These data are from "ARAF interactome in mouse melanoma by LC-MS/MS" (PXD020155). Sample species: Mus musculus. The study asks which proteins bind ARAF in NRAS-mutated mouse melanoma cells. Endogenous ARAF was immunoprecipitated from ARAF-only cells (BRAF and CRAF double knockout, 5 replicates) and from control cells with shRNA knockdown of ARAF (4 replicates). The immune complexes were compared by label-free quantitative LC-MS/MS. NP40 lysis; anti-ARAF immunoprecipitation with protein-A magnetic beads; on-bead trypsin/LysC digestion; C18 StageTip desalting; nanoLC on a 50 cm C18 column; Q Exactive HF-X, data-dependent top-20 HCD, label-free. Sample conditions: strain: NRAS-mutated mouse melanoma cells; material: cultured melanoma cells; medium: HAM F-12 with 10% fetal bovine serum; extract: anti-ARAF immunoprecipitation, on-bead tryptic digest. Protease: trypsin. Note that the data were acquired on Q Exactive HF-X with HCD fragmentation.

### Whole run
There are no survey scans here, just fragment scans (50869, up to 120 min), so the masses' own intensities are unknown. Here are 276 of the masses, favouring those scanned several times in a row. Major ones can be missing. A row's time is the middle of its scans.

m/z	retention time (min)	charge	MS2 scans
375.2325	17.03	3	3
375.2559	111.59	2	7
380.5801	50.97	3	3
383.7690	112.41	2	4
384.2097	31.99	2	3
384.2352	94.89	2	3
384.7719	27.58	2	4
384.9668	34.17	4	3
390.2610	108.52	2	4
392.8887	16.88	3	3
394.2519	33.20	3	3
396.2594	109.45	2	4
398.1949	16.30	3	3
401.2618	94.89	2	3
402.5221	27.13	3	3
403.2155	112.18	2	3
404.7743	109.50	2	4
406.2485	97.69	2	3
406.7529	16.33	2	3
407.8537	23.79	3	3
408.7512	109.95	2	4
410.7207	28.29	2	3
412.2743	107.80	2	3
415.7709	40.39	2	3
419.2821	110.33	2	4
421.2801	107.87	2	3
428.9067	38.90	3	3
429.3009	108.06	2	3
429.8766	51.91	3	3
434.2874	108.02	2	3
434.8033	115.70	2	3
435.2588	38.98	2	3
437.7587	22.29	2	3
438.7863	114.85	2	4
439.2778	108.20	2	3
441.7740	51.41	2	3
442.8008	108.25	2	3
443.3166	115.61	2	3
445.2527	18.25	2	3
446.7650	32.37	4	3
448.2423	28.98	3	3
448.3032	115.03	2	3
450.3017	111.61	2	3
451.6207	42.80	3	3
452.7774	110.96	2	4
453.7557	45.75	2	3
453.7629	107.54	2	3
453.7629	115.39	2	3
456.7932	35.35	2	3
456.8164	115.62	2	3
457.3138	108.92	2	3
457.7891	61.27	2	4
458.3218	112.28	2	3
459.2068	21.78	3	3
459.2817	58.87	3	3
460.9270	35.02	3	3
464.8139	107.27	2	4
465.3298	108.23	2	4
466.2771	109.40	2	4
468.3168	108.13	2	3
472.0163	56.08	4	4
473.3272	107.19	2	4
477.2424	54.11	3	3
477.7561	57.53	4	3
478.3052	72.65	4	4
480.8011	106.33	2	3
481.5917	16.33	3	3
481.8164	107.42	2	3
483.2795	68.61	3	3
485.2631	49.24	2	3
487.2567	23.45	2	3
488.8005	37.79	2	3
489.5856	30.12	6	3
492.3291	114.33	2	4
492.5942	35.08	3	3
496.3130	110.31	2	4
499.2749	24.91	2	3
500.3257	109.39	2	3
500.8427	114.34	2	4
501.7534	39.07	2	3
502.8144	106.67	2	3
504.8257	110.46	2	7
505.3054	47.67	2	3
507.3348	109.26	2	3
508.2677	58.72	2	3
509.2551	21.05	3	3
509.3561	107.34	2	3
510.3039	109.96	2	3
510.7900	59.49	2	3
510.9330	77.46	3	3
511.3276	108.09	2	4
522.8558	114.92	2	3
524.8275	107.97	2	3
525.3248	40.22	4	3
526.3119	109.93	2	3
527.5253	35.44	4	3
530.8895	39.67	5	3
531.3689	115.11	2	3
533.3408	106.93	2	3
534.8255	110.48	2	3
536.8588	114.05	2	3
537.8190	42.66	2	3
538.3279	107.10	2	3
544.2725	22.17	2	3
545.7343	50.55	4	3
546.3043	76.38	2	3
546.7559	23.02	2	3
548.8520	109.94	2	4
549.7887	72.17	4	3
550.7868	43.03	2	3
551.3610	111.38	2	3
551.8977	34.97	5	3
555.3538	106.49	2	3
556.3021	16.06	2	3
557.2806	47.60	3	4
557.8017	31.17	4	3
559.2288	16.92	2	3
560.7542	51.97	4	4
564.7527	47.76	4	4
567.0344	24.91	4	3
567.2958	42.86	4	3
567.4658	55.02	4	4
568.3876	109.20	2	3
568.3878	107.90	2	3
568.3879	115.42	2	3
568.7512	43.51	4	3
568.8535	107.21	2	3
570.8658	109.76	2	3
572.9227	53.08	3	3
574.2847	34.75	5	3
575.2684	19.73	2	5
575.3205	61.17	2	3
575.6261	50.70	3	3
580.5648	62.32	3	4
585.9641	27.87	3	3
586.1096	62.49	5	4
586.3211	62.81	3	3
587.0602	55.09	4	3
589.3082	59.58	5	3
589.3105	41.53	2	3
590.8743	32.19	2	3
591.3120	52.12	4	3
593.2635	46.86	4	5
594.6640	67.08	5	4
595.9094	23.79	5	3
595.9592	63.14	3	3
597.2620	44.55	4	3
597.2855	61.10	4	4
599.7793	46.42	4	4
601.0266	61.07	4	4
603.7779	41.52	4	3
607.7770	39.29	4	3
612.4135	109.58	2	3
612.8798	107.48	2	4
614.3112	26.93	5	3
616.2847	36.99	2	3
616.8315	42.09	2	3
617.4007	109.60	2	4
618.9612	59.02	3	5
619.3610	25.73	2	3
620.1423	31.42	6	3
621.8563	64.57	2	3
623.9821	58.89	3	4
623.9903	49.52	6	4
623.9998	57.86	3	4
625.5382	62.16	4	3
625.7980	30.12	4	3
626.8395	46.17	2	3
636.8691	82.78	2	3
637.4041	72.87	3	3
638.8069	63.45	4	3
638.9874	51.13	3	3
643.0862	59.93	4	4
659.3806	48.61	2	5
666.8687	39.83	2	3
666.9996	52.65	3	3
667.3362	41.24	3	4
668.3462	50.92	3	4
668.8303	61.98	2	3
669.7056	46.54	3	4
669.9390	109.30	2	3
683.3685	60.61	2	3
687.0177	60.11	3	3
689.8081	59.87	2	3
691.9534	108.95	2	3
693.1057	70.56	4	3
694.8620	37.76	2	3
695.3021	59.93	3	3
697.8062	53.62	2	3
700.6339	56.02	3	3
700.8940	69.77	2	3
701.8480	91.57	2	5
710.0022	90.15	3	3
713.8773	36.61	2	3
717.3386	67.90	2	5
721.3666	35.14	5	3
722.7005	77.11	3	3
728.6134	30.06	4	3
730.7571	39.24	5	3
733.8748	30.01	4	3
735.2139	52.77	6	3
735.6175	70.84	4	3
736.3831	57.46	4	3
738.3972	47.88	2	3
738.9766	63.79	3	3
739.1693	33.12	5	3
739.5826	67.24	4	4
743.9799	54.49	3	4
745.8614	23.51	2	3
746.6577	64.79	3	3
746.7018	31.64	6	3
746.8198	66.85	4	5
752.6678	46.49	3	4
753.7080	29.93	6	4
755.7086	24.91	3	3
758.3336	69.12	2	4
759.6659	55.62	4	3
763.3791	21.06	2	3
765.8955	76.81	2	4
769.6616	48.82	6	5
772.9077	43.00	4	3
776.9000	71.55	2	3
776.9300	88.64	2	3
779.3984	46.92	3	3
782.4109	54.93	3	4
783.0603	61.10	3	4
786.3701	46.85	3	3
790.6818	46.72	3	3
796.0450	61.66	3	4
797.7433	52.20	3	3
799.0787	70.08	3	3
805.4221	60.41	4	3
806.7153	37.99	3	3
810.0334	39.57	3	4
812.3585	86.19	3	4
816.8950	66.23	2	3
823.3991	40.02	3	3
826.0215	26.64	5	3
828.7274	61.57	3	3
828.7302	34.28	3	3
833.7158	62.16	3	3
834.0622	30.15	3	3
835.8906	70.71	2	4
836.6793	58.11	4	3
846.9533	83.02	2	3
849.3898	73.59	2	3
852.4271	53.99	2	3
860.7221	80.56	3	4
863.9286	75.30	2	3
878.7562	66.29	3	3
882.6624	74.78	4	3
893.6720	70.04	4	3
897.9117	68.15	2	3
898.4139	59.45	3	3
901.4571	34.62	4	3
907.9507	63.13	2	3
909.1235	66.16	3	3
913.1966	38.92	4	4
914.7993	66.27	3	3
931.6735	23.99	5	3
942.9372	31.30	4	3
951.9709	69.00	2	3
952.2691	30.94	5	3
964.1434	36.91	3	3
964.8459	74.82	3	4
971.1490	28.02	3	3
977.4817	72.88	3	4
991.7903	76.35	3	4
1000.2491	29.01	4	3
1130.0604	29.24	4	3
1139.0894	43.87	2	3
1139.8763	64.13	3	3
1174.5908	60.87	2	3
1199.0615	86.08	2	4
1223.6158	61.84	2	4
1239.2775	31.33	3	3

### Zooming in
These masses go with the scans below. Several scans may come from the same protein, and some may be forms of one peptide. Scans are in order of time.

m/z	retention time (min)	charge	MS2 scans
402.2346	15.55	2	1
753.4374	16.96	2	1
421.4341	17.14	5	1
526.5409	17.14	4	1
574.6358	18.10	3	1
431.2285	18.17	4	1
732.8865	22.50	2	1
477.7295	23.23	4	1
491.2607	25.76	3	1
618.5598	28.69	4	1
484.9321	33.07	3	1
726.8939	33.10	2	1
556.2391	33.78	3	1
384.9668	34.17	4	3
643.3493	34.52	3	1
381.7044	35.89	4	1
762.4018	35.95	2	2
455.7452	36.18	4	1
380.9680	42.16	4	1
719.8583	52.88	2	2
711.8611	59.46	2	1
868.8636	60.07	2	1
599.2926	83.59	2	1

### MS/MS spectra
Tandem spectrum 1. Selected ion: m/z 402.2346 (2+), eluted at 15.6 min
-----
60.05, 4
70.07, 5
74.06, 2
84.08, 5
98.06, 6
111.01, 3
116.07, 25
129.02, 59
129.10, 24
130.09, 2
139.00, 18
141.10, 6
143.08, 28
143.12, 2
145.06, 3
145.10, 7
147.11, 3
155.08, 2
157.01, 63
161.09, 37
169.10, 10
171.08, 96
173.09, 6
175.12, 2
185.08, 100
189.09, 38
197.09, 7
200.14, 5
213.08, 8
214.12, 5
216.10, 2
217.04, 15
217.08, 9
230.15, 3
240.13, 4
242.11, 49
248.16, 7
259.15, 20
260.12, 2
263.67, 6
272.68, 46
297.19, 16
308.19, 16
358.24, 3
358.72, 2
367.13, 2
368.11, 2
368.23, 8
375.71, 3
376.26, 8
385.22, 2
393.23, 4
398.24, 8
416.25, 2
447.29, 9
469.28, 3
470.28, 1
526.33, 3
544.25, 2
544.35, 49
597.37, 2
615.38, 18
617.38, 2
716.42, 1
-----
Identified fragments:
- a1, 60.05
- P immonium, 70.07
- T immonium, 74.06
- K-NH3 immonium, 84.08
- y1-H2O, 129.10
- y1-NH3, 130.09
- int(AP-CO), 141.10
- int(TA-CO), 145.10
- y1, 147.11
- int(TA-H2O), 155.08
- a2, 161.09
- int(AP), 169.10
- b2-H2O, 171.08
- int(TA), 173.09
- b2, 189.09
- int(AK), 200.14
- y2-H2O, 230.15
- int(APA), 240.13
- b3-H2O, 242.11
- y2, 248.16
- b3, 260.12
- y5-H2O^2+, 263.67
- y5^2+, 272.68
- int(PAK), 297.19
- y6^2+, 308.19
- y3-H2O, 358.24
- y7^2+, 358.72
- int(APAK), 368.23
- y3, 376.26
- p-H2O^2+, 393.23
- int(PAKT), 398.24
- y4, 447.29
- y5-H2O, 526.33
- y5, 544.35
- y6-H2O, 597.37
- y6, 615.38
Proposed sequence: STAPAKTK, very high, 99%
Source protein: E3 ubiquitin-protein ligase MYCBP2 (Mycbp2, Q7TPH6)

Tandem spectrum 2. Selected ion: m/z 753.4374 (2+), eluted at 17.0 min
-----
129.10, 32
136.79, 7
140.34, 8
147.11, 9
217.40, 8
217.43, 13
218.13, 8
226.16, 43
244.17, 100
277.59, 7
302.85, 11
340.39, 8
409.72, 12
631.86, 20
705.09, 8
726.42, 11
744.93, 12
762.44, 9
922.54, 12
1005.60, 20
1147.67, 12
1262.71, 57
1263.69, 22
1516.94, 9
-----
Identified fragments:
- y1-H2O, 129.10
- y1, 147.11
- y2-H2O, 226.16
- y2, 244.17
- b12^2+, 631.86
- b7, 726.42
- p-NH3^2+, 744.93
- y7-H2O, 762.44
- b9, 922.54
- y9, 1005.60
- b11, 1147.67
- b12, 1262.71
Proposed sequence: STSPKPKPVPKDPK, high, 90%
Source protein: E3 ubiquitin-protein ligase MYCBP2 (Mycbp2, Q7TPH6)

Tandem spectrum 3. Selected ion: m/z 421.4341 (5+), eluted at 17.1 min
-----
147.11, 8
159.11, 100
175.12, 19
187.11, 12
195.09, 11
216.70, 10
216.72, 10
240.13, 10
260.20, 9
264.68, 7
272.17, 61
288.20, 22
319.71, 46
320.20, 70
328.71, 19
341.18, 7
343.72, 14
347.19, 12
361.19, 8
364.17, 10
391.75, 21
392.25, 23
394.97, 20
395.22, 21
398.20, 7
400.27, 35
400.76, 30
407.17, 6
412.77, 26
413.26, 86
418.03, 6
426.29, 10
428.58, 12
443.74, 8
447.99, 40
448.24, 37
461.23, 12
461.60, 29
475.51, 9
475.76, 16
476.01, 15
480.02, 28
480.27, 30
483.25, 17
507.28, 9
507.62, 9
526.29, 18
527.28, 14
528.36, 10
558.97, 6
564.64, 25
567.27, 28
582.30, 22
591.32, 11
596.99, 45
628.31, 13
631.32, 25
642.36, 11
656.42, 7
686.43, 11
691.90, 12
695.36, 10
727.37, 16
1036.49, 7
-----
Identified fragments:
- a2, 159.11
- y1, 175.12
- b2, 187.11
- int(GH), 195.09
- y4^2+, 264.68
- y2, 272.17
- y5-NH3^2+, 320.20
- y5^2+, 328.71
- int(KPD), 341.18
- b7^2+, 361.19
- int(KPDG), 398.20
- y3, 400.27
- int(PDGH), 407.17
- p-NH3^5+, 418.03
- y11^3+, 428.58
- y12^3+, 461.60
- int(HVSR), 480.27
- b14^3+, 483.25
- y14^3+, 526.29
- b5, 527.28
- y4, 528.36
- y15^3+, 564.64
- y16^3+, 596.99
- y11^2+, 642.36
- y5, 656.42
- y12^2+, 691.90
Proposed sequence: SVKPDGHVSRTPADQKKPR, very high, 99%
Source protein: E3 ubiquitin-protein ligase MYCBP2 (Mycbp2, Q7TPH6)

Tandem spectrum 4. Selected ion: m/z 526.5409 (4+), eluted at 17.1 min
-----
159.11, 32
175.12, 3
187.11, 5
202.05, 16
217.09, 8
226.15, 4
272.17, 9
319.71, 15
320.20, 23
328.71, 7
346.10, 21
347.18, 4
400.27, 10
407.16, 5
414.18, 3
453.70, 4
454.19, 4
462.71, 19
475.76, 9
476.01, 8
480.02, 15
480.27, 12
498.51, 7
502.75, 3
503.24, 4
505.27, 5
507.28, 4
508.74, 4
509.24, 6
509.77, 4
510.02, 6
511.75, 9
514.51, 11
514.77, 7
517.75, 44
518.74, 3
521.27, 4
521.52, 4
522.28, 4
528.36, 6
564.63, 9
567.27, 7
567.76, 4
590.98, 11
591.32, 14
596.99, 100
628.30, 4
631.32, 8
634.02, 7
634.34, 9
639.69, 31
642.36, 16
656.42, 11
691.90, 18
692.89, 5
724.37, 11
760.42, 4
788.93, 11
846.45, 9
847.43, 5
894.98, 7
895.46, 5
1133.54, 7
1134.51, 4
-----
The same neutral mass as scan 3, in a different charge state and at about the same time. Recurring here: scan 3's y3, y4, y5, y5^2+, y11^2+, y12^2+, y15^3+ and y16^3+.
Identified fragments:
- a2, 159.11
- y1, 175.12
- b2, 187.11
- int(KP), 226.15
- y2, 272.17
- y5-NH3^2+, 320.20
- y5^2+, 328.71
- y3, 400.27
- y17^4+, 480.02
- int(HVSR), 480.27
- p-NH3^4+, 522.28
- y4, 528.36
- y15^3+, 564.63
- b6-NH3, 567.27
- y16^3+, 596.99
- y17^3+, 639.69
- y11^2+, 642.36
- y5, 656.42
- y12^2+, 691.90
- b14^2+, 724.37
- y13^2+, 760.42
- y14^2+, 788.93
- y15^2+, 846.45
- y16^2+, 894.98
Proposed sequence: SVKPDGHVSRTPADQKKPR, very high, 99%
Source protein: E3 ubiquitin-protein ligase MYCBP2 (Mycbp2, Q7TPH6)

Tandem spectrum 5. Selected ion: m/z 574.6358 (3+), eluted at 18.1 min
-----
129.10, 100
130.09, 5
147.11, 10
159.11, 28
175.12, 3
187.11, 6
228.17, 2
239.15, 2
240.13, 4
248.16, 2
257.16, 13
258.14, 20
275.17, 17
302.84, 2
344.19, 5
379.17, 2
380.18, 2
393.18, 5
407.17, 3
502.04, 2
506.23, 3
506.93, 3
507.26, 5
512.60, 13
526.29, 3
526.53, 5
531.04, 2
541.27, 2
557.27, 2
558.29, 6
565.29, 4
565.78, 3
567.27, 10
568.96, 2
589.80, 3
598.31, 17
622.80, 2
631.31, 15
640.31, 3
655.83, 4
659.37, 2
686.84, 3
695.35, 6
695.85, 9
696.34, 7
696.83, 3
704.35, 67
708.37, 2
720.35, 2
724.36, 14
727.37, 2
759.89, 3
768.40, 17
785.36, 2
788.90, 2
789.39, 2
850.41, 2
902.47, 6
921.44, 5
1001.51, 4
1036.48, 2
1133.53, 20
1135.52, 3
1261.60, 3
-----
Relative to scan 3, the neutral mass is about 381.25 Da lighter. The peaks in common include scan 3's b2. Moved by the same mass: scan 3's y4 to 147.11 (y1 here), y5 to 275.17 (y2 here).
Identified fragments:
- y1-H2O, 129.10
- y1-NH3, 130.09
- y1, 147.11
- a2, 159.11
- b2, 187.11
- int(VK), 228.17
- y2-H2O, 257.16
- y2-NH3, 258.14
- y2, 275.17
- int(PDGH), 407.17
- int(PDGHV), 506.23
- y14^3+, 512.60
- y5, 558.29
- p-NH3^3+, 568.96
- y11-NH3^2+, 589.80
- y11^2+, 598.31
- y12^2+, 655.83
- y13-H2O^2+, 695.35
- y13-H2O^2+ iso1, 695.85
- y13^2+, 704.35
- b14^2+, 724.36
- y14-NH3^2+, 759.89
- y14^2+, 768.40
- y8, 902.47
Proposed sequence: SVKPDGHVSRTPADQK, very high, 99%
Source protein: E3 ubiquitin-protein ligase MYCBP2 (Mycbp2, Q7TPH6)

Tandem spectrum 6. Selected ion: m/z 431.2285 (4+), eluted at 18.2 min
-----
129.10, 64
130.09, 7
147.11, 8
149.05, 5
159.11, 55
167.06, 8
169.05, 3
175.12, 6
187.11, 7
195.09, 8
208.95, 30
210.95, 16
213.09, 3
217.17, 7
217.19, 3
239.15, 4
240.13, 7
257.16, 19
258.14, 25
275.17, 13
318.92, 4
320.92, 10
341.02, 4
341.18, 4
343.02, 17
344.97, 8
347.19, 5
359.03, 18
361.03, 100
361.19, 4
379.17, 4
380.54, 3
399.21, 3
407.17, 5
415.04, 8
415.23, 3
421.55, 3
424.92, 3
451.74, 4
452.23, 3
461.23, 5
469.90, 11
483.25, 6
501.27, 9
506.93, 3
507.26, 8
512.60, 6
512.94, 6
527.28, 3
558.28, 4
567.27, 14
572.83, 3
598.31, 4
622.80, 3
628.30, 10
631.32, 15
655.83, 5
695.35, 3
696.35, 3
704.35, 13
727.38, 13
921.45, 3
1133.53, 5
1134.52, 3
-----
Same neutral mass as scan 5, in a different charge state and at about the same time. The peaks in common include scan 5's b2, y1, y2, y11^2+, y12^2+, y13^2+ and y14^3+.
Identified fragments:
- y1-H2O, 129.10
- y1-NH3, 130.09
- y1, 147.11
- a2, 159.11
- b2, 187.11
- y2-H2O, 257.16
- y2-NH3, 258.14
- y2, 275.17
- int(KPD), 341.18
- b7^2+, 361.19
- y11^3+, 399.21
- int(PDGH), 407.17
- y8^2+, 451.74
- y4, 461.23
- y13^3+, 469.90
- b14^3+, 483.25
- y9^2+, 501.27
- y14^3+, 512.60
- y14^3+ iso1, 512.94
- b5, 527.28
- y11^2+, 598.31
- y12^2+, 655.83
- y13-H2O^2+, 695.35
- y13^2+, 704.35
Proposed sequence: SVKPDGHVSRTPADQK, very high, 99%
Source protein: E3 ubiquitin-protein ligase MYCBP2 (Mycbp2, Q7TPH6)

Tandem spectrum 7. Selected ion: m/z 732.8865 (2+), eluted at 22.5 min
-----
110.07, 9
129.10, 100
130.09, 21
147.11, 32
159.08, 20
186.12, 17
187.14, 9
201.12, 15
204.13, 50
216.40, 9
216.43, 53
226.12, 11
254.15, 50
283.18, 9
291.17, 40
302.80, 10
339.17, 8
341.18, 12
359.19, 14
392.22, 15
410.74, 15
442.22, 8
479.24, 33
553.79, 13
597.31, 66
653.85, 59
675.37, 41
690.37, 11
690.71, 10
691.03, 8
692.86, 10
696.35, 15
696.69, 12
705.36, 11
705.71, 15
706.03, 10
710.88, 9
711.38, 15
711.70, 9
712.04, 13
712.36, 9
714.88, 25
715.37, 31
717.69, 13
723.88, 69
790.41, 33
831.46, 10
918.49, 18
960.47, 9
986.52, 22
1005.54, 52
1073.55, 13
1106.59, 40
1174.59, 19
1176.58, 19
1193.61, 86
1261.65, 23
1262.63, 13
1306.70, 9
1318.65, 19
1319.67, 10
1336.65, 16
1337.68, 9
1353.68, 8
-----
Identified fragments:
- y1-H2O, 129.10
- y1-NH3, 130.09
- y1, 147.11
- b2, 159.08
- y2-H2O, 186.12
- int(IS), 201.12
- y2, 204.13
- b3-H2O, 254.15
- y3, 291.17
- b4-H2O, 341.18
- b4, 359.19
- y4, 392.22
- b5-H2O, 442.22
- y5, 479.24
- y11^2+, 553.79
- y12^2+, 597.31
- y13^2+, 653.85
- y7, 675.37
- p-H2O^2+, 723.88
- b8, 790.41
- y8, 831.46
- y9, 918.49
- b10, 986.52
- y10, 1005.54
- b11, 1073.55
- y11, 1106.59
- b12, 1174.59
- y12-NH3, 1176.58
- y12, 1193.61
- b13, 1261.65
- y13, 1306.70
- b14, 1318.65
Proposed sequence: GTISTSSRPVSTSGK, very high, 99%
Source protein: E3 ubiquitin-protein ligase MYCBP2 (Mycbp2, Q7TPH6)

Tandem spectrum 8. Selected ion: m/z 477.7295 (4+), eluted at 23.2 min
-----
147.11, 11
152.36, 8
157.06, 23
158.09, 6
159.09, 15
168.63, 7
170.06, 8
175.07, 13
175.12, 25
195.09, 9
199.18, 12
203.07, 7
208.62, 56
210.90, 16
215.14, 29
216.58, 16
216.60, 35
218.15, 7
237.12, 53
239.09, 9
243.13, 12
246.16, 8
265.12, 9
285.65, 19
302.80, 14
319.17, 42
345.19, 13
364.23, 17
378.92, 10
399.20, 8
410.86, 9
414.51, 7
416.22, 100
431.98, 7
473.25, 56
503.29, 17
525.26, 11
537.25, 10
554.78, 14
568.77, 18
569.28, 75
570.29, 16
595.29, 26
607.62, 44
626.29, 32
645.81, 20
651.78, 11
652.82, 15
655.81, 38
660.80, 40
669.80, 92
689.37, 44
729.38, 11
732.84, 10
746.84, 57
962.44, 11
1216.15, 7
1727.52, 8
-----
Identified fragments:
- y1-NH3, 158.09
- a2, 175.07
- y1, 175.12
- b2, 203.07
- y4^2+, 208.62
- y5^2+, 237.12
- y6^2+, 285.65
- y3, 319.17
- int(RTS), 345.19
- y4-NH3, 399.20
- y4, 416.22
- y5, 473.25
- y17^3+, 569.28
- y6, 570.29
- y18^3+, 607.62
- b12^2+, 626.29
- y13^2+, 652.82
- b13-H2O^2+, 660.80
- b13^2+, 669.80
- b15^2+, 746.84
Proposed sequence: SDGRTSSGFRAESPGPGSR, very high, 99%
Source protein: E3 ubiquitin-protein ligase MYCBP2 (Mycbp2, Q7TPH6)

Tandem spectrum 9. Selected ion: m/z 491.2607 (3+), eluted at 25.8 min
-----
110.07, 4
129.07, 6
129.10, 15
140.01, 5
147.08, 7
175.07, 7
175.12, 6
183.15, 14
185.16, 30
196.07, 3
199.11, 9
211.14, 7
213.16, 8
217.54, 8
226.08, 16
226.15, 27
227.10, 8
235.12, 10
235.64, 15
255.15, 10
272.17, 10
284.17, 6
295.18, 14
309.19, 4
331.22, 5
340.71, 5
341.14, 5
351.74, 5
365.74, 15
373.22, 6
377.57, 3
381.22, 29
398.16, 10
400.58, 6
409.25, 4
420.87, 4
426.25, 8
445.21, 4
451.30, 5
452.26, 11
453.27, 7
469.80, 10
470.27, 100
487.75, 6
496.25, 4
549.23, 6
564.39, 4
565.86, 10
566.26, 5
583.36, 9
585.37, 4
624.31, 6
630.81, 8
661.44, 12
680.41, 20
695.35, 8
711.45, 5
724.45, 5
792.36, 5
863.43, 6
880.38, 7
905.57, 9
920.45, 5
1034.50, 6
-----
Identified fragments:
- a2, 147.08
- b2, 175.07
- y1, 175.12
- y4^2+, 235.64
- y2-NH3, 255.15
- y2, 272.17
- y6^2+, 340.71
- b4-H3PO4, 341.14
- y3, 373.22
- y10^3+, 377.57
- b8^2+, 445.21
- int(PKPK), 451.30
- y4-H2O, 452.26
- y4, 470.27
- y10^2+, 565.86
- y5, 583.36
- int(PKPKPL), 661.44
- y6, 680.41
- b7, 792.36
Proposed sequence: SSS[+79.9663]PKPKPLPTPR, high, 95%
Source protein: E3 ubiquitin-protein ligase MYCBP2 (Mycbp2, Q7TPH6)

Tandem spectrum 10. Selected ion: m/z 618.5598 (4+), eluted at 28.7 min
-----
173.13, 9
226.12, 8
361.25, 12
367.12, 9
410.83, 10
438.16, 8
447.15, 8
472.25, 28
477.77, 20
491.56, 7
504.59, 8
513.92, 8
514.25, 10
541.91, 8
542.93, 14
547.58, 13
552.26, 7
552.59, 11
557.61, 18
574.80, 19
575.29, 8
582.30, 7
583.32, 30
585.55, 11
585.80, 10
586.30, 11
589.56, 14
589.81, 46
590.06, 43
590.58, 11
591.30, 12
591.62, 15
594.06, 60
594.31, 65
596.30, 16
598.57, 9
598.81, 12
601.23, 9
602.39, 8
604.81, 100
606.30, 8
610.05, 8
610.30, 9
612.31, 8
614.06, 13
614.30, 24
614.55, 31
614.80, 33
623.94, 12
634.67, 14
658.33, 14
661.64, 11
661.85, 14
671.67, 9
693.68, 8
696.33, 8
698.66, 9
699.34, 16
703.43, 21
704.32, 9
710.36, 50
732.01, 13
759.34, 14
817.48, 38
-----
Identified fragments:
- y3, 361.25
- b4, 472.25
- y8^2+, 477.77
- y10-NH3^2+, 574.80
- y10^2+, 583.32
- p-H3PO4^4+, 594.06
- p-H3PO4^4+ iso1, 594.31
- y5, 602.39
- b11-H3PO4^2+, 604.81
- p-H2O^4+, 614.06
- p-NH3^4+, 614.30
- p-NH3^4+ iso1, 614.55
- p-NH3^4+ iso2, 614.80
- b16^3+, 623.94
- b17^3+, 661.64
- b6, 696.33
- y6, 703.43
- b18^3+, 704.32
- b13-H3PO4^2+, 710.36
- b13^2+, 759.34
- y7, 817.48
Proposed sequence: LRSDSHSRSLS[+79.9663]PNHNTLQTLK, low, 55%; else LRSDSHSRS[+79.9663]LSPNHNTLQTLK, very low, 10%; else LRSDSHS[+79.9663]RSLSPNHNTLQTLK, very low, 10%; else LRSDS[+79.9663]HSRSLSPNHNTLQTLK, very low, 10%
Too few site-determining ions to place the modification firmly.
Source protein: E3 ubiquitin-protein ligase MYCBP2 (Mycbp2, Q7TPH6)

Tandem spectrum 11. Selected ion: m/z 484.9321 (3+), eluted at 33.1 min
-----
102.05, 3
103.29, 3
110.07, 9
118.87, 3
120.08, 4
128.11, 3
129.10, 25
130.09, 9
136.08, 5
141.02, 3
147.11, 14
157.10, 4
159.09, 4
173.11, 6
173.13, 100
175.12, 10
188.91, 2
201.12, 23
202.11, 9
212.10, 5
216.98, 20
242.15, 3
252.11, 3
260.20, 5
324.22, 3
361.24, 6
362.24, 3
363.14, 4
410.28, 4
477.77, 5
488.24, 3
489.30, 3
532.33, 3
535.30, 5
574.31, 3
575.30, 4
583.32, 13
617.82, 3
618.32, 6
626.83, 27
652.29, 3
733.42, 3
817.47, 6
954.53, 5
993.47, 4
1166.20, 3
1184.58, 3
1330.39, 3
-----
Identified fragments:
- H immonium, 110.07
- y1-H2O, 129.10
- y1-NH3, 130.09
- y1, 147.11
- a2, 173.13
- b2, 201.12
- int(PN), 212.10
- int(NH), 252.11
- y2, 260.20
- y3, 361.24
- y8^2+, 477.77
- y4, 489.30
- y10-H2O^2+, 574.31
- y10^2+, 583.32
- y11-H2O^2+, 617.82
- y11-NH3^2+, 618.32
- y11^2+, 626.83
- y7, 817.47
- y8, 954.53
Proposed sequence: SLSPNHNTLQTLK, very high, 99%
Source protein: E3 ubiquitin-protein ligase MYCBP2 (Mycbp2, Q7TPH6)

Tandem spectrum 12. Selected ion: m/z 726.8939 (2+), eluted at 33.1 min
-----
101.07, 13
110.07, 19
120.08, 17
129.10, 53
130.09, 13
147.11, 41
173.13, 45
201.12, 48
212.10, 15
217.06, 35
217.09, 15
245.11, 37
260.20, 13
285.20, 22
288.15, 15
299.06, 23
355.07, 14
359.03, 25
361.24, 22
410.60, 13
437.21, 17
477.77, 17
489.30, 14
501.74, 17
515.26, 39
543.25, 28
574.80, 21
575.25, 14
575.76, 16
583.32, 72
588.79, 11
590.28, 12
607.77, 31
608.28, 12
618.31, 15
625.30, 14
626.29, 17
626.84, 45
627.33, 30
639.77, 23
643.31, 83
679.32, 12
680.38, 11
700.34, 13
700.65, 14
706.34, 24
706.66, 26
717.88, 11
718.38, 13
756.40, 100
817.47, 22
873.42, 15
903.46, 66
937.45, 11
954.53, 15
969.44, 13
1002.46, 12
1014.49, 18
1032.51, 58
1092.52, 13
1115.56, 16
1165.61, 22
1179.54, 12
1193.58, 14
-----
Same neutral mass as scan 11, at another charge and at about the same time. Recurring here: that scan's y2, y3, y4, y7, y8, y8^2+, y10^2+ and y11^2+.
Identified fragments:
- Q immonium, 101.07
- H immonium, 110.07
- y1-H2O, 129.10
- y1-NH3, 130.09
- y1, 147.11
- a2, 173.13
- b2, 201.12
- y2, 260.20
- b3, 288.15
- y3, 361.24
- y8^2+, 477.77
- y4, 489.30
- y10-NH3^2+, 574.80
- y10^2+, 583.32
- b11-NH3^2+, 588.79
- b6-H2O, 618.31
- y11^2+, 626.84
- p-H2O^2+, 717.88
- p-NH3^2+, 718.38
- y7, 817.47
- y8, 954.53
- y10, 1165.61
- b11, 1193.58
Proposed sequence: SLSPNHNTLQTLK, very high, 99%
Source protein: E3 ubiquitin-protein ligase MYCBP2 (Mycbp2, Q7TPH6)
Likely interfering peptide: RKPM[+15.9949]SQEEM[+15.9949]EFIQRGGPE/3 at m/z 727.67, with y2 245.11, b2 285.20, y6 643.31, y7 756.40, b7 873.42, y8 903.46, b8 1002.46, y9 1032.51, y10 1179.54

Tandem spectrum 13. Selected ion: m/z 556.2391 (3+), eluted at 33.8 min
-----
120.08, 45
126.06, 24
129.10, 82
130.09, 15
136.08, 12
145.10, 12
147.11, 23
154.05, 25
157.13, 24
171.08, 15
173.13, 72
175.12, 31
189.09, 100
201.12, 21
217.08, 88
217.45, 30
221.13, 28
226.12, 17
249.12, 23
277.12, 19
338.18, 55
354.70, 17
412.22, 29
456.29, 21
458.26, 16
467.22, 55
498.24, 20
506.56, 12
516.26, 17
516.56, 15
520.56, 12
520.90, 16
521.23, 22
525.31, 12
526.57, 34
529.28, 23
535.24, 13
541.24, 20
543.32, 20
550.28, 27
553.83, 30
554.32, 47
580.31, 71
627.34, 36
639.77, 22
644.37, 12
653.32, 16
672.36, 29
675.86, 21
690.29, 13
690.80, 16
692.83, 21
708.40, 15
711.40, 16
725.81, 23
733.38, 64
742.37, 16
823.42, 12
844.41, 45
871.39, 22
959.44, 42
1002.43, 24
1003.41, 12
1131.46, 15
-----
Identified fragments:
- F immonium, 120.08
- y1-H2O, 129.10
- y1-NH3, 130.09
- y1, 147.11
- a2, 189.09
- b2, 217.08
- y4-H2O, 498.24
- y4, 516.26
- y10^2+, 639.77
- y5, 653.32
- y11^2+, 690.29
- y11^2+ iso1, 690.80
- y12^2+, 725.81
- y7, 871.39
- y8, 1002.43
- y9, 1131.46
Proposed sequence: SEATFEMSMHHTMK, very high, 99%
Source protein: E3 ubiquitin-protein ligase MYCBP2 (Mycbp2, Q7TPH6)
Likely interfering peptide: RVSISEGDDKIEYR/3 at m/z 556.28, with y1 175.12, y2 338.18, b4 456.29, y3 467.22, b5 543.32, y4 580.31, b6 672.36, y5 708.40, y6 823.42, b8 844.41, b9 959.44

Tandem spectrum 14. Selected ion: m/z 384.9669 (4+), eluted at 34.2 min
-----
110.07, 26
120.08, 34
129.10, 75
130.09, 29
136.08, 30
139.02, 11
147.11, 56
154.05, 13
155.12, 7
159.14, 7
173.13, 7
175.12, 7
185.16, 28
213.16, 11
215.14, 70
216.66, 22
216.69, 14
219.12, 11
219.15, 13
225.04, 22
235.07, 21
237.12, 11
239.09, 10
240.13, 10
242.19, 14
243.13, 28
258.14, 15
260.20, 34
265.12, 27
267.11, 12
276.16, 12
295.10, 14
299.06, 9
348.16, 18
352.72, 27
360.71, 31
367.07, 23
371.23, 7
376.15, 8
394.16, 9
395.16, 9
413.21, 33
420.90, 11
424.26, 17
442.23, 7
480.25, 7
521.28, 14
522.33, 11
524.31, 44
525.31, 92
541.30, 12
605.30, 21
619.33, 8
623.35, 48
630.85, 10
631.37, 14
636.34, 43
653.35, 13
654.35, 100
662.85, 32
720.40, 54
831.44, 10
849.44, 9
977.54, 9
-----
Identified fragments:
- H immonium, 110.07
- y1-H2O, 129.10
- y1-NH3, 130.09
- y1, 147.11
- a2, 185.16
- b2, 213.16
- y2-H2O, 258.14
- y2, 276.16
- int(LSM[+15.9949]), 348.16
- y6^2+, 360.71
- int(LKE), 371.23
- y3, 413.21
- y11^3+, 442.23
- y10^2+, 619.33
- y5, 623.35
- y11-CH4SO^2+, 630.85
- y11^2+, 662.85
- y6, 720.40
- y7-H2O, 831.44
- y7, 849.44
- y8, 977.54
Proposed sequence: VLSM[+15.9949]LKEPPLHEK, very high, 99%
Source protein: E3 ubiquitin-protein ligase MYCBP2 (Mycbp2, Q7TPH6)

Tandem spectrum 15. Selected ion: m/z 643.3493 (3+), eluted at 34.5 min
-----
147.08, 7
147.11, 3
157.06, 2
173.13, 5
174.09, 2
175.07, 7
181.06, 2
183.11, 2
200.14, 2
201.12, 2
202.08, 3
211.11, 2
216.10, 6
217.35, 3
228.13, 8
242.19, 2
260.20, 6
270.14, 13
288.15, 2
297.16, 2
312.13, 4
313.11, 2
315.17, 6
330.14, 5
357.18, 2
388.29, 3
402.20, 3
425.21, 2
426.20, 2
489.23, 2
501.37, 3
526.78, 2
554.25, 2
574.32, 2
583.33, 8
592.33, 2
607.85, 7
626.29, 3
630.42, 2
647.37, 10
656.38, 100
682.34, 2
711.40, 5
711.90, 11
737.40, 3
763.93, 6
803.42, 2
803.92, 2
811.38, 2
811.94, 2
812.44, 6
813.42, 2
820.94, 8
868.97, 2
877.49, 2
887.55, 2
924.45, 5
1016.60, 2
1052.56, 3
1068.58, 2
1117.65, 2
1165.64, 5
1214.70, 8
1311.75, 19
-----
Identified fragments:
- a2, 147.08
- y1, 147.11
- b2-H2O, 157.06
- int(SL-CO), 173.13
- int(NS-CO), 174.09
- b2, 175.07
- int(SL-H2O), 183.11
- int(LN-CO), 200.14
- int(SL), 201.12
- int(NS), 202.08
- int(SQ), 216.10
- int(LN), 228.13
- y2-H2O, 242.19
- y2, 260.20
- b3-H2O, 270.14
- b3, 288.15
- int(SLN-H2O), 297.16
- int(NSQ-H2O), 312.13
- int(SLN), 315.17
- int(NSQ), 330.14
- y3, 388.29
- b4, 402.20
- b5, 489.23
- y4, 501.37
- int(PPTEE), 554.25
- y10^2+, 607.85
- y5, 630.42
- y11-H2O^2+, 647.37
- y11^2+, 656.38
- int(PPTEEK), 682.34
- y12-H2O^2+, 711.40
- y12-NH3^2+, 711.90
- y13^2+, 763.93
- b8, 811.38
- y14-H2O^2+, 811.94
- y14-NH3^2+, 812.44
- y14^2+, 820.94
- y15-NH3^2+, 868.97
- y15^2+, 877.49
- y7, 887.55
- y8, 1016.60
- y9, 1117.65
- y10, 1214.70
- y11, 1311.75
Proposed sequence: SSLNSQPPTEEKEIKLK, very high, 99%
Source protein: E3 ubiquitin-protein ligase MYCBP2 (Mycbp2, Q7TPH6)

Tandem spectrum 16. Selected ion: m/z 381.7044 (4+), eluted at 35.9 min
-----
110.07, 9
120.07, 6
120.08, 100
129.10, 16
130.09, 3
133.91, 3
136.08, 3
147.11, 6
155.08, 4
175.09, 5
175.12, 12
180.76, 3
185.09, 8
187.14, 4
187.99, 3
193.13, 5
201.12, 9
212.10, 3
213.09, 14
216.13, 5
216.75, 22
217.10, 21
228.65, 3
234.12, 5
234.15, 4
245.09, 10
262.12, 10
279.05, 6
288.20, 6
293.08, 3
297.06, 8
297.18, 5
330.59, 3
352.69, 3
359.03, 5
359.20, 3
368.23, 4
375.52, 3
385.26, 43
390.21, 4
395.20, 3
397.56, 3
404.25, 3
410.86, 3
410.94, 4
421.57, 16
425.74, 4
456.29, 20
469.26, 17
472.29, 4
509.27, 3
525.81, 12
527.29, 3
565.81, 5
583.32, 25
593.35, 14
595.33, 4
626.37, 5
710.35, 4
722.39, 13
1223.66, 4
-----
Identified fragments:
- H immonium, 110.07
- F immonium, 120.08
- y1, 175.12
- int(PD-CO), 185.09
- y3^2+, 193.13
- int(LS), 201.12
- int(NP), 212.10
- int(PD), 213.09
- int(SK), 216.13
- y4^2+, 228.65
- a2, 234.12
- b2-NH3, 245.09
- b2, 262.12
- y2, 288.20
- y5^2+, 297.18
- y6-H2O^2+, 352.69
- y3-NH3, 368.23
- y3, 385.26
- int(KEH), 395.20
- y11^3+, 421.57
- y7^2+, 425.74
- y4, 456.29
- y8^2+, 469.26
- y9^2+, 525.81
- y10^2+, 583.32
- y5, 593.35
- y6, 722.39
Proposed sequence: FNPDLSKEHAPIR, very high, 99%
Source protein: E3 ubiquitin-protein ligase MYCBP2 (Mycbp2, Q7TPH6)

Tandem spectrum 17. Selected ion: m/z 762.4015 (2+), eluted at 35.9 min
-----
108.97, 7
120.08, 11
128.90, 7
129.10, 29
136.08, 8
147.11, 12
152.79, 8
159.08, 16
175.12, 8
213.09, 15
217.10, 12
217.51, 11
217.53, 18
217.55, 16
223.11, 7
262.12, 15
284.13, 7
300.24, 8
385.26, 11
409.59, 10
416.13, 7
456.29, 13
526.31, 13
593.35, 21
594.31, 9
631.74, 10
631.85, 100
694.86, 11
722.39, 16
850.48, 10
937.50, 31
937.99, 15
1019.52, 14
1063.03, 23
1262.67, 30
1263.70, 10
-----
Same neutral mass as scan 16, at another charge and at about the same time. Recurring here: that scan's b2, y1, y3, y4, y5 and y6.
Identified fragments:
- F immonium, 120.08
- y1, 175.12
- int(PD), 213.09
- b2, 262.12
- y3, 385.26
- y4, 456.29
- y5, 593.35
- y11^2+, 631.85
- y6, 722.39
- y7, 850.48
- y8, 937.50
- y11, 1262.67
Proposed sequence: FNPDLSKEHAPIR, very high, 99%
Source protein: E3 ubiquitin-protein ligase MYCBP2 (Mycbp2, Q7TPH6)

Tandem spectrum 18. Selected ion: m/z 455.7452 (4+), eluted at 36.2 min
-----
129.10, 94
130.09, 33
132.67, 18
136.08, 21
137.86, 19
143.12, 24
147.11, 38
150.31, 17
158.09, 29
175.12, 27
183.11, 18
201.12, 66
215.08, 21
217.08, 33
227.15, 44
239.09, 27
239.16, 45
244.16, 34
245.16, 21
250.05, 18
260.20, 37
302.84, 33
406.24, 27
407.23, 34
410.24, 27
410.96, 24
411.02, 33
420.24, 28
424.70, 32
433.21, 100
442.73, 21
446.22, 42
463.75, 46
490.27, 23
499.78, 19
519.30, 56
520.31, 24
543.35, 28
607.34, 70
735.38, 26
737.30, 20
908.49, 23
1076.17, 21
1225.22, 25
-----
Identified fragments:
- y1-H2O, 129.10
- y1-NH3, 130.09
- y1, 147.11
- y2, 260.20
- y3, 407.23
- b8^2+, 420.24
- b9^2+, 463.75
- b10-H2O^2+, 490.27
- y4, 520.31
- y5-CH4SO, 543.35
- y5, 607.34
- b9-H2O, 908.49
Proposed sequence: KPRGTEGLSASESLM[+15.9949]LK, high, 90%
Source protein: E3 ubiquitin-protein ligase MYCBP2 (Mycbp2, Q7TPH6)

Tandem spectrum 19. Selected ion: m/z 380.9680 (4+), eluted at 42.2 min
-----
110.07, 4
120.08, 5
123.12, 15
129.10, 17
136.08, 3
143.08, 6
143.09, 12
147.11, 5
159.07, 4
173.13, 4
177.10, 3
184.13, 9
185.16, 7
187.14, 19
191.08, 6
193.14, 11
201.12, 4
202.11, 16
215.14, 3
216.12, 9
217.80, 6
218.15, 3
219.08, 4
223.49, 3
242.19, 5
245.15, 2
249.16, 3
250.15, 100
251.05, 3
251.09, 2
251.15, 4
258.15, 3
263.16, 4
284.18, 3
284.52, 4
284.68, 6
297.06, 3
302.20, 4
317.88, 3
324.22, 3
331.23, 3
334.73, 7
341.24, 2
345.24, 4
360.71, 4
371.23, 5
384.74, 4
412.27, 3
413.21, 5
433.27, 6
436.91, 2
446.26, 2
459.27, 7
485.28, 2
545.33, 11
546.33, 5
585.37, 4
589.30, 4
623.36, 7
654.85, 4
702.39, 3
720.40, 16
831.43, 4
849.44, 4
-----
Against scan 14, the neutral mass is about 16.00 Da lighter. The peaks in common include scan 14's y1, y3, y5, y6, y6^2+ and y7. Moved by the same mass, divided by the ion's charge: scan 14's y11^2+ to 654.85, y11^3+ to 436.91.
Identified fragments:
- H immonium, 110.07
- y1-H2O, 129.10
- y1, 147.11
- a2, 185.16
- y2-H2O, 258.15
- y6^2+, 360.71
- y3, 413.21
- y11^3+, 436.91
- y5, 623.36
- y11^2+, 654.85
- y6-H2O, 702.39
- y6, 720.40
- y7-H2O, 831.43
- y7, 849.44
Proposed sequence: VLSMLKEPPLHEK, high, 90%
Source protein: E3 ubiquitin-protein ligase MYCBP2 (Mycbp2, Q7TPH6)

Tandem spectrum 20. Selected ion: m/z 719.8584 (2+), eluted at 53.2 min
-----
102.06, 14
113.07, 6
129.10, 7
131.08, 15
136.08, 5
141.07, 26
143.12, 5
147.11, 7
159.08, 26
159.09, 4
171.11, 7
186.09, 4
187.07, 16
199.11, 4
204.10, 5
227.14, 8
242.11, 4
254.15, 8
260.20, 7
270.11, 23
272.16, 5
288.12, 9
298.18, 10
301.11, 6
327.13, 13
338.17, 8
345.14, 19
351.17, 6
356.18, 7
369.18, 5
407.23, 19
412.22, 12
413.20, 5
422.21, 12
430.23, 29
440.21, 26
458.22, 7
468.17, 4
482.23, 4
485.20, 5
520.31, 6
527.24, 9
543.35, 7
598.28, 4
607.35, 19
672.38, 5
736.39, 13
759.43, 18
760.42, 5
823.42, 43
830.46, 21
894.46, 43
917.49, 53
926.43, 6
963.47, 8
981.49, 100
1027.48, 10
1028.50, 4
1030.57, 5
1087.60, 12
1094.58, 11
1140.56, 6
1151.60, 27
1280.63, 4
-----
Compared with scan 18, the neutral mass is about 381.25 Da lighter. Shared peaks include scan 18's y1, y2, y3, y4 and y5.
Identified fragments:
- E immonium, 102.06
- y1-H2O, 129.10
- a2, 131.08
- b2-H2O, 141.07
- int(GL-CO), 143.12
- y1, 147.11
- b2, 159.08
- int(GL), 171.11
- int(EG), 187.07
- int(LSA-H2O), 254.15
- y2, 260.20
- b3-H2O, 270.11
- int(LSA), 272.16
- b3, 288.12
- b4-H2O, 327.13
- b4, 345.14
- y3, 407.23
- y7^2+, 412.22
- a5, 430.23
- b5-H2O, 440.21
- b5, 458.22
- y4, 520.31
- b6-H2O, 527.24
- y5-CH4SO, 543.35
- b7-H2O, 598.28
- y5, 607.35
- y6, 736.39
- y7-CH4SO, 759.43
- y7, 823.42
- y8-CH4SO, 830.46
- y8, 894.46
- y9-CH4SO, 917.49
- y9-H2O, 963.47
- y9, 981.49
- y11-CH4SO, 1087.60
- y10, 1094.58
- y11, 1151.60
- y12, 1280.63
Proposed sequence: GTEGLSASESLM[+15.9949]LK, very high, 99%
Source protein: E3 ubiquitin-protein ligase MYCBP2 (Mycbp2, Q7TPH6)

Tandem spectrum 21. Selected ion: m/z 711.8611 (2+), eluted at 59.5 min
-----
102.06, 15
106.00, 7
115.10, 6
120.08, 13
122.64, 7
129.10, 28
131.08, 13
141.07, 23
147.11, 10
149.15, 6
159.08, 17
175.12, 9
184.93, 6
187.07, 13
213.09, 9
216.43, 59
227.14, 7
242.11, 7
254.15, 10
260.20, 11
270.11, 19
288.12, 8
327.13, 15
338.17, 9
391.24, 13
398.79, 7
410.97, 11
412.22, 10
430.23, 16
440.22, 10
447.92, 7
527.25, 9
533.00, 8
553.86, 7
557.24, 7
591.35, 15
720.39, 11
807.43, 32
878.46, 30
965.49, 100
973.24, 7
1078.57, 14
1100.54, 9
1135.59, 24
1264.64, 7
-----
Against scan 20, the neutral mass is about 15.99 Da lighter. The peaks in common include scan 20's b2, b3, y1 and y2. Moved by the same mass: that scan's y3 to 391.24, y5 to 591.35, y6 to 720.39, y7 to 807.43, y8 to 878.46.
Identified fragments:
- E immonium, 102.06
- y1-H2O, 129.10
- a2, 131.08
- b2-H2O, 141.07
- y1, 147.11
- b2, 159.08
- int(EG), 187.07
- y2, 260.20
- b3-H2O, 270.11
- b3, 288.12
- b4-H2O, 327.13
- y3, 391.24
- b5-H2O, 440.22
- b6-H2O, 527.25
- y5, 591.35
- y6, 720.39
- y7, 807.43
- y8, 878.46
- y9, 965.49
- y10, 1078.57
- y11, 1135.59
- y12, 1264.64
Proposed sequence: GTEGLSASESLMLK, very high, 99%
Source protein: E3 ubiquitin-protein ligase MYCBP2 (Mycbp2, Q7TPH6)

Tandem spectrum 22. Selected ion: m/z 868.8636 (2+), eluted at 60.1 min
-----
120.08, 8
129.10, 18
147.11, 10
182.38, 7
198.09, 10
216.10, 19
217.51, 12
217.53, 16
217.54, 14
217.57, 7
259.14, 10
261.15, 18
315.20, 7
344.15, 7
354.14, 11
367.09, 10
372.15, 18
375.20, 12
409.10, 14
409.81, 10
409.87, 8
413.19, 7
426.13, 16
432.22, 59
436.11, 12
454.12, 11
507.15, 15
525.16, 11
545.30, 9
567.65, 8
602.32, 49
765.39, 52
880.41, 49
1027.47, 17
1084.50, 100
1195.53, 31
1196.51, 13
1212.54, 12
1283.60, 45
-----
Identified fragments:
- F immonium, 120.08
- y1-H2O, 129.10
- y1, 147.11
- b3-H2O, 198.09
- b3, 216.10
- y2, 261.15
- int(SAQG), 344.15
- b4, 367.09
- y3, 375.20
- a5, 426.13
- y4, 432.22
- b5-H2O, 436.11
- b5, 454.12
- b6-H2O, 507.15
- b6, 525.16
- y5, 545.30
- y6, 602.32
- y7, 765.39
- y8, 880.41
- y9, 1027.47
- y10, 1084.50
- y11-NH3, 1195.53
- y12, 1283.60
Proposed sequence: GASC[+47.9847]SAQGFDYGLGNNK, high, 90%
Source protein: E3 ubiquitin-protein ligase MYCBP2 (Mycbp2, Q7TPH6)

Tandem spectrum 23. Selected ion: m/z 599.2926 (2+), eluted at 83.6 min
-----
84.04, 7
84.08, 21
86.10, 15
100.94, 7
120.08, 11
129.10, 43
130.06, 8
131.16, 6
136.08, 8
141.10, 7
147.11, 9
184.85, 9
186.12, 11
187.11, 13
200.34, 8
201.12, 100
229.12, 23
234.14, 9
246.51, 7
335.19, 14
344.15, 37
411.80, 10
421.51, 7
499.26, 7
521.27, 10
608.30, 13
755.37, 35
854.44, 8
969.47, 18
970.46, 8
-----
Identified fragments:
- K-NH3 immonium, 84.08
- L/I immonium, 86.10
- F immonium, 120.08
- y1-H2O, 129.10
- y1, 147.11
- a2, 201.12
- b2, 229.12
- y2, 234.14
- y3, 335.19
- b3, 344.15
- y4, 521.27
- y5, 608.30
- y6, 755.37
- y7, 854.44
- y8, 969.47
Proposed sequence: DLDVFSWTSK, very high, 99%
Source protein: E3 ubiquitin-protein ligase MYCBP2 (Mycbp2, Q7TPH6)

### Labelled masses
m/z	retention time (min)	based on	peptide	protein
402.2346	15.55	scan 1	STAPAKTK	Mycbp2
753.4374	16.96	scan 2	STSPKPKPVPKDPK	Mycbp2
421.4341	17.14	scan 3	SVKPDGHVSRTPADQKKPR	Mycbp2
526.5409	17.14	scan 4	SVKPDGHVSRTPADQKKPR	Mycbp2
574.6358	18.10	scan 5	SVKPDGHVSRTPADQK	Mycbp2
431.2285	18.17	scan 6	SVKPDGHVSRTPADQK	Mycbp2
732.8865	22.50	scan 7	GTISTSSRPVSTSGK	Mycbp2
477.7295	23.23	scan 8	SDGRTSSGFRAESPGPGSR	Mycbp2
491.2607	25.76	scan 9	SSS[+79.9663]PKPKPLPTPR	Mycbp2
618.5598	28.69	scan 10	LRSDSHSRSLS[+79.9663]PNHNTLQTLK (site uncertain)	Mycbp2
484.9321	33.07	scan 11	SLSPNHNTLQTLK	Mycbp2
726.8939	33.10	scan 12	SLSPNHNTLQTLK	Mycbp2
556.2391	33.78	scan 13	SEATFEMSMHHTMK	Mycbp2
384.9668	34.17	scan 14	VLSM[+15.9949]LKEPPLHEK	Mycbp2
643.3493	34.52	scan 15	SSLNSQPPTEEKEIKLK	Mycbp2
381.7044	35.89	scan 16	FNPDLSKEHAPIR	Mycbp2
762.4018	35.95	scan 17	FNPDLSKEHAPIR	Mycbp2
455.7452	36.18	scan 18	KPRGTEGLSASESLM[+15.9949]LK	Mycbp2
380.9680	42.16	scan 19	VLSMLKEPPLHEK	Mycbp2
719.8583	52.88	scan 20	GTEGLSASESLM[+15.9949]LK	Mycbp2
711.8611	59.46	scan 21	GTEGLSASESLMLK	Mycbp2
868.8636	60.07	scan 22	GASC[+47.9847]SAQGFDYGLGNNK	Mycbp2
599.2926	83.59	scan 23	DLDVFSWTSK	Mycbp2

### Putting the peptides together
- Scans 1, 2, 3, 4, 5, 6, 7, 8, 9, 10, 11, 12, 13, 14, 15, 16, 17, 18, 19, 20, 21, 22 and 23: 17 peptides of E3 ubiquitin-protein ligase MYCBP2 (Mycbp2, Q7TPH6). These scans cover residues 2559-2568, 2717-2733, 2789-2803, 2813-2845, 2851-2903, 2926-2933, 2968-2981, 3129-3158, 3192-3204 and 3210-3223 of its 4749 residues.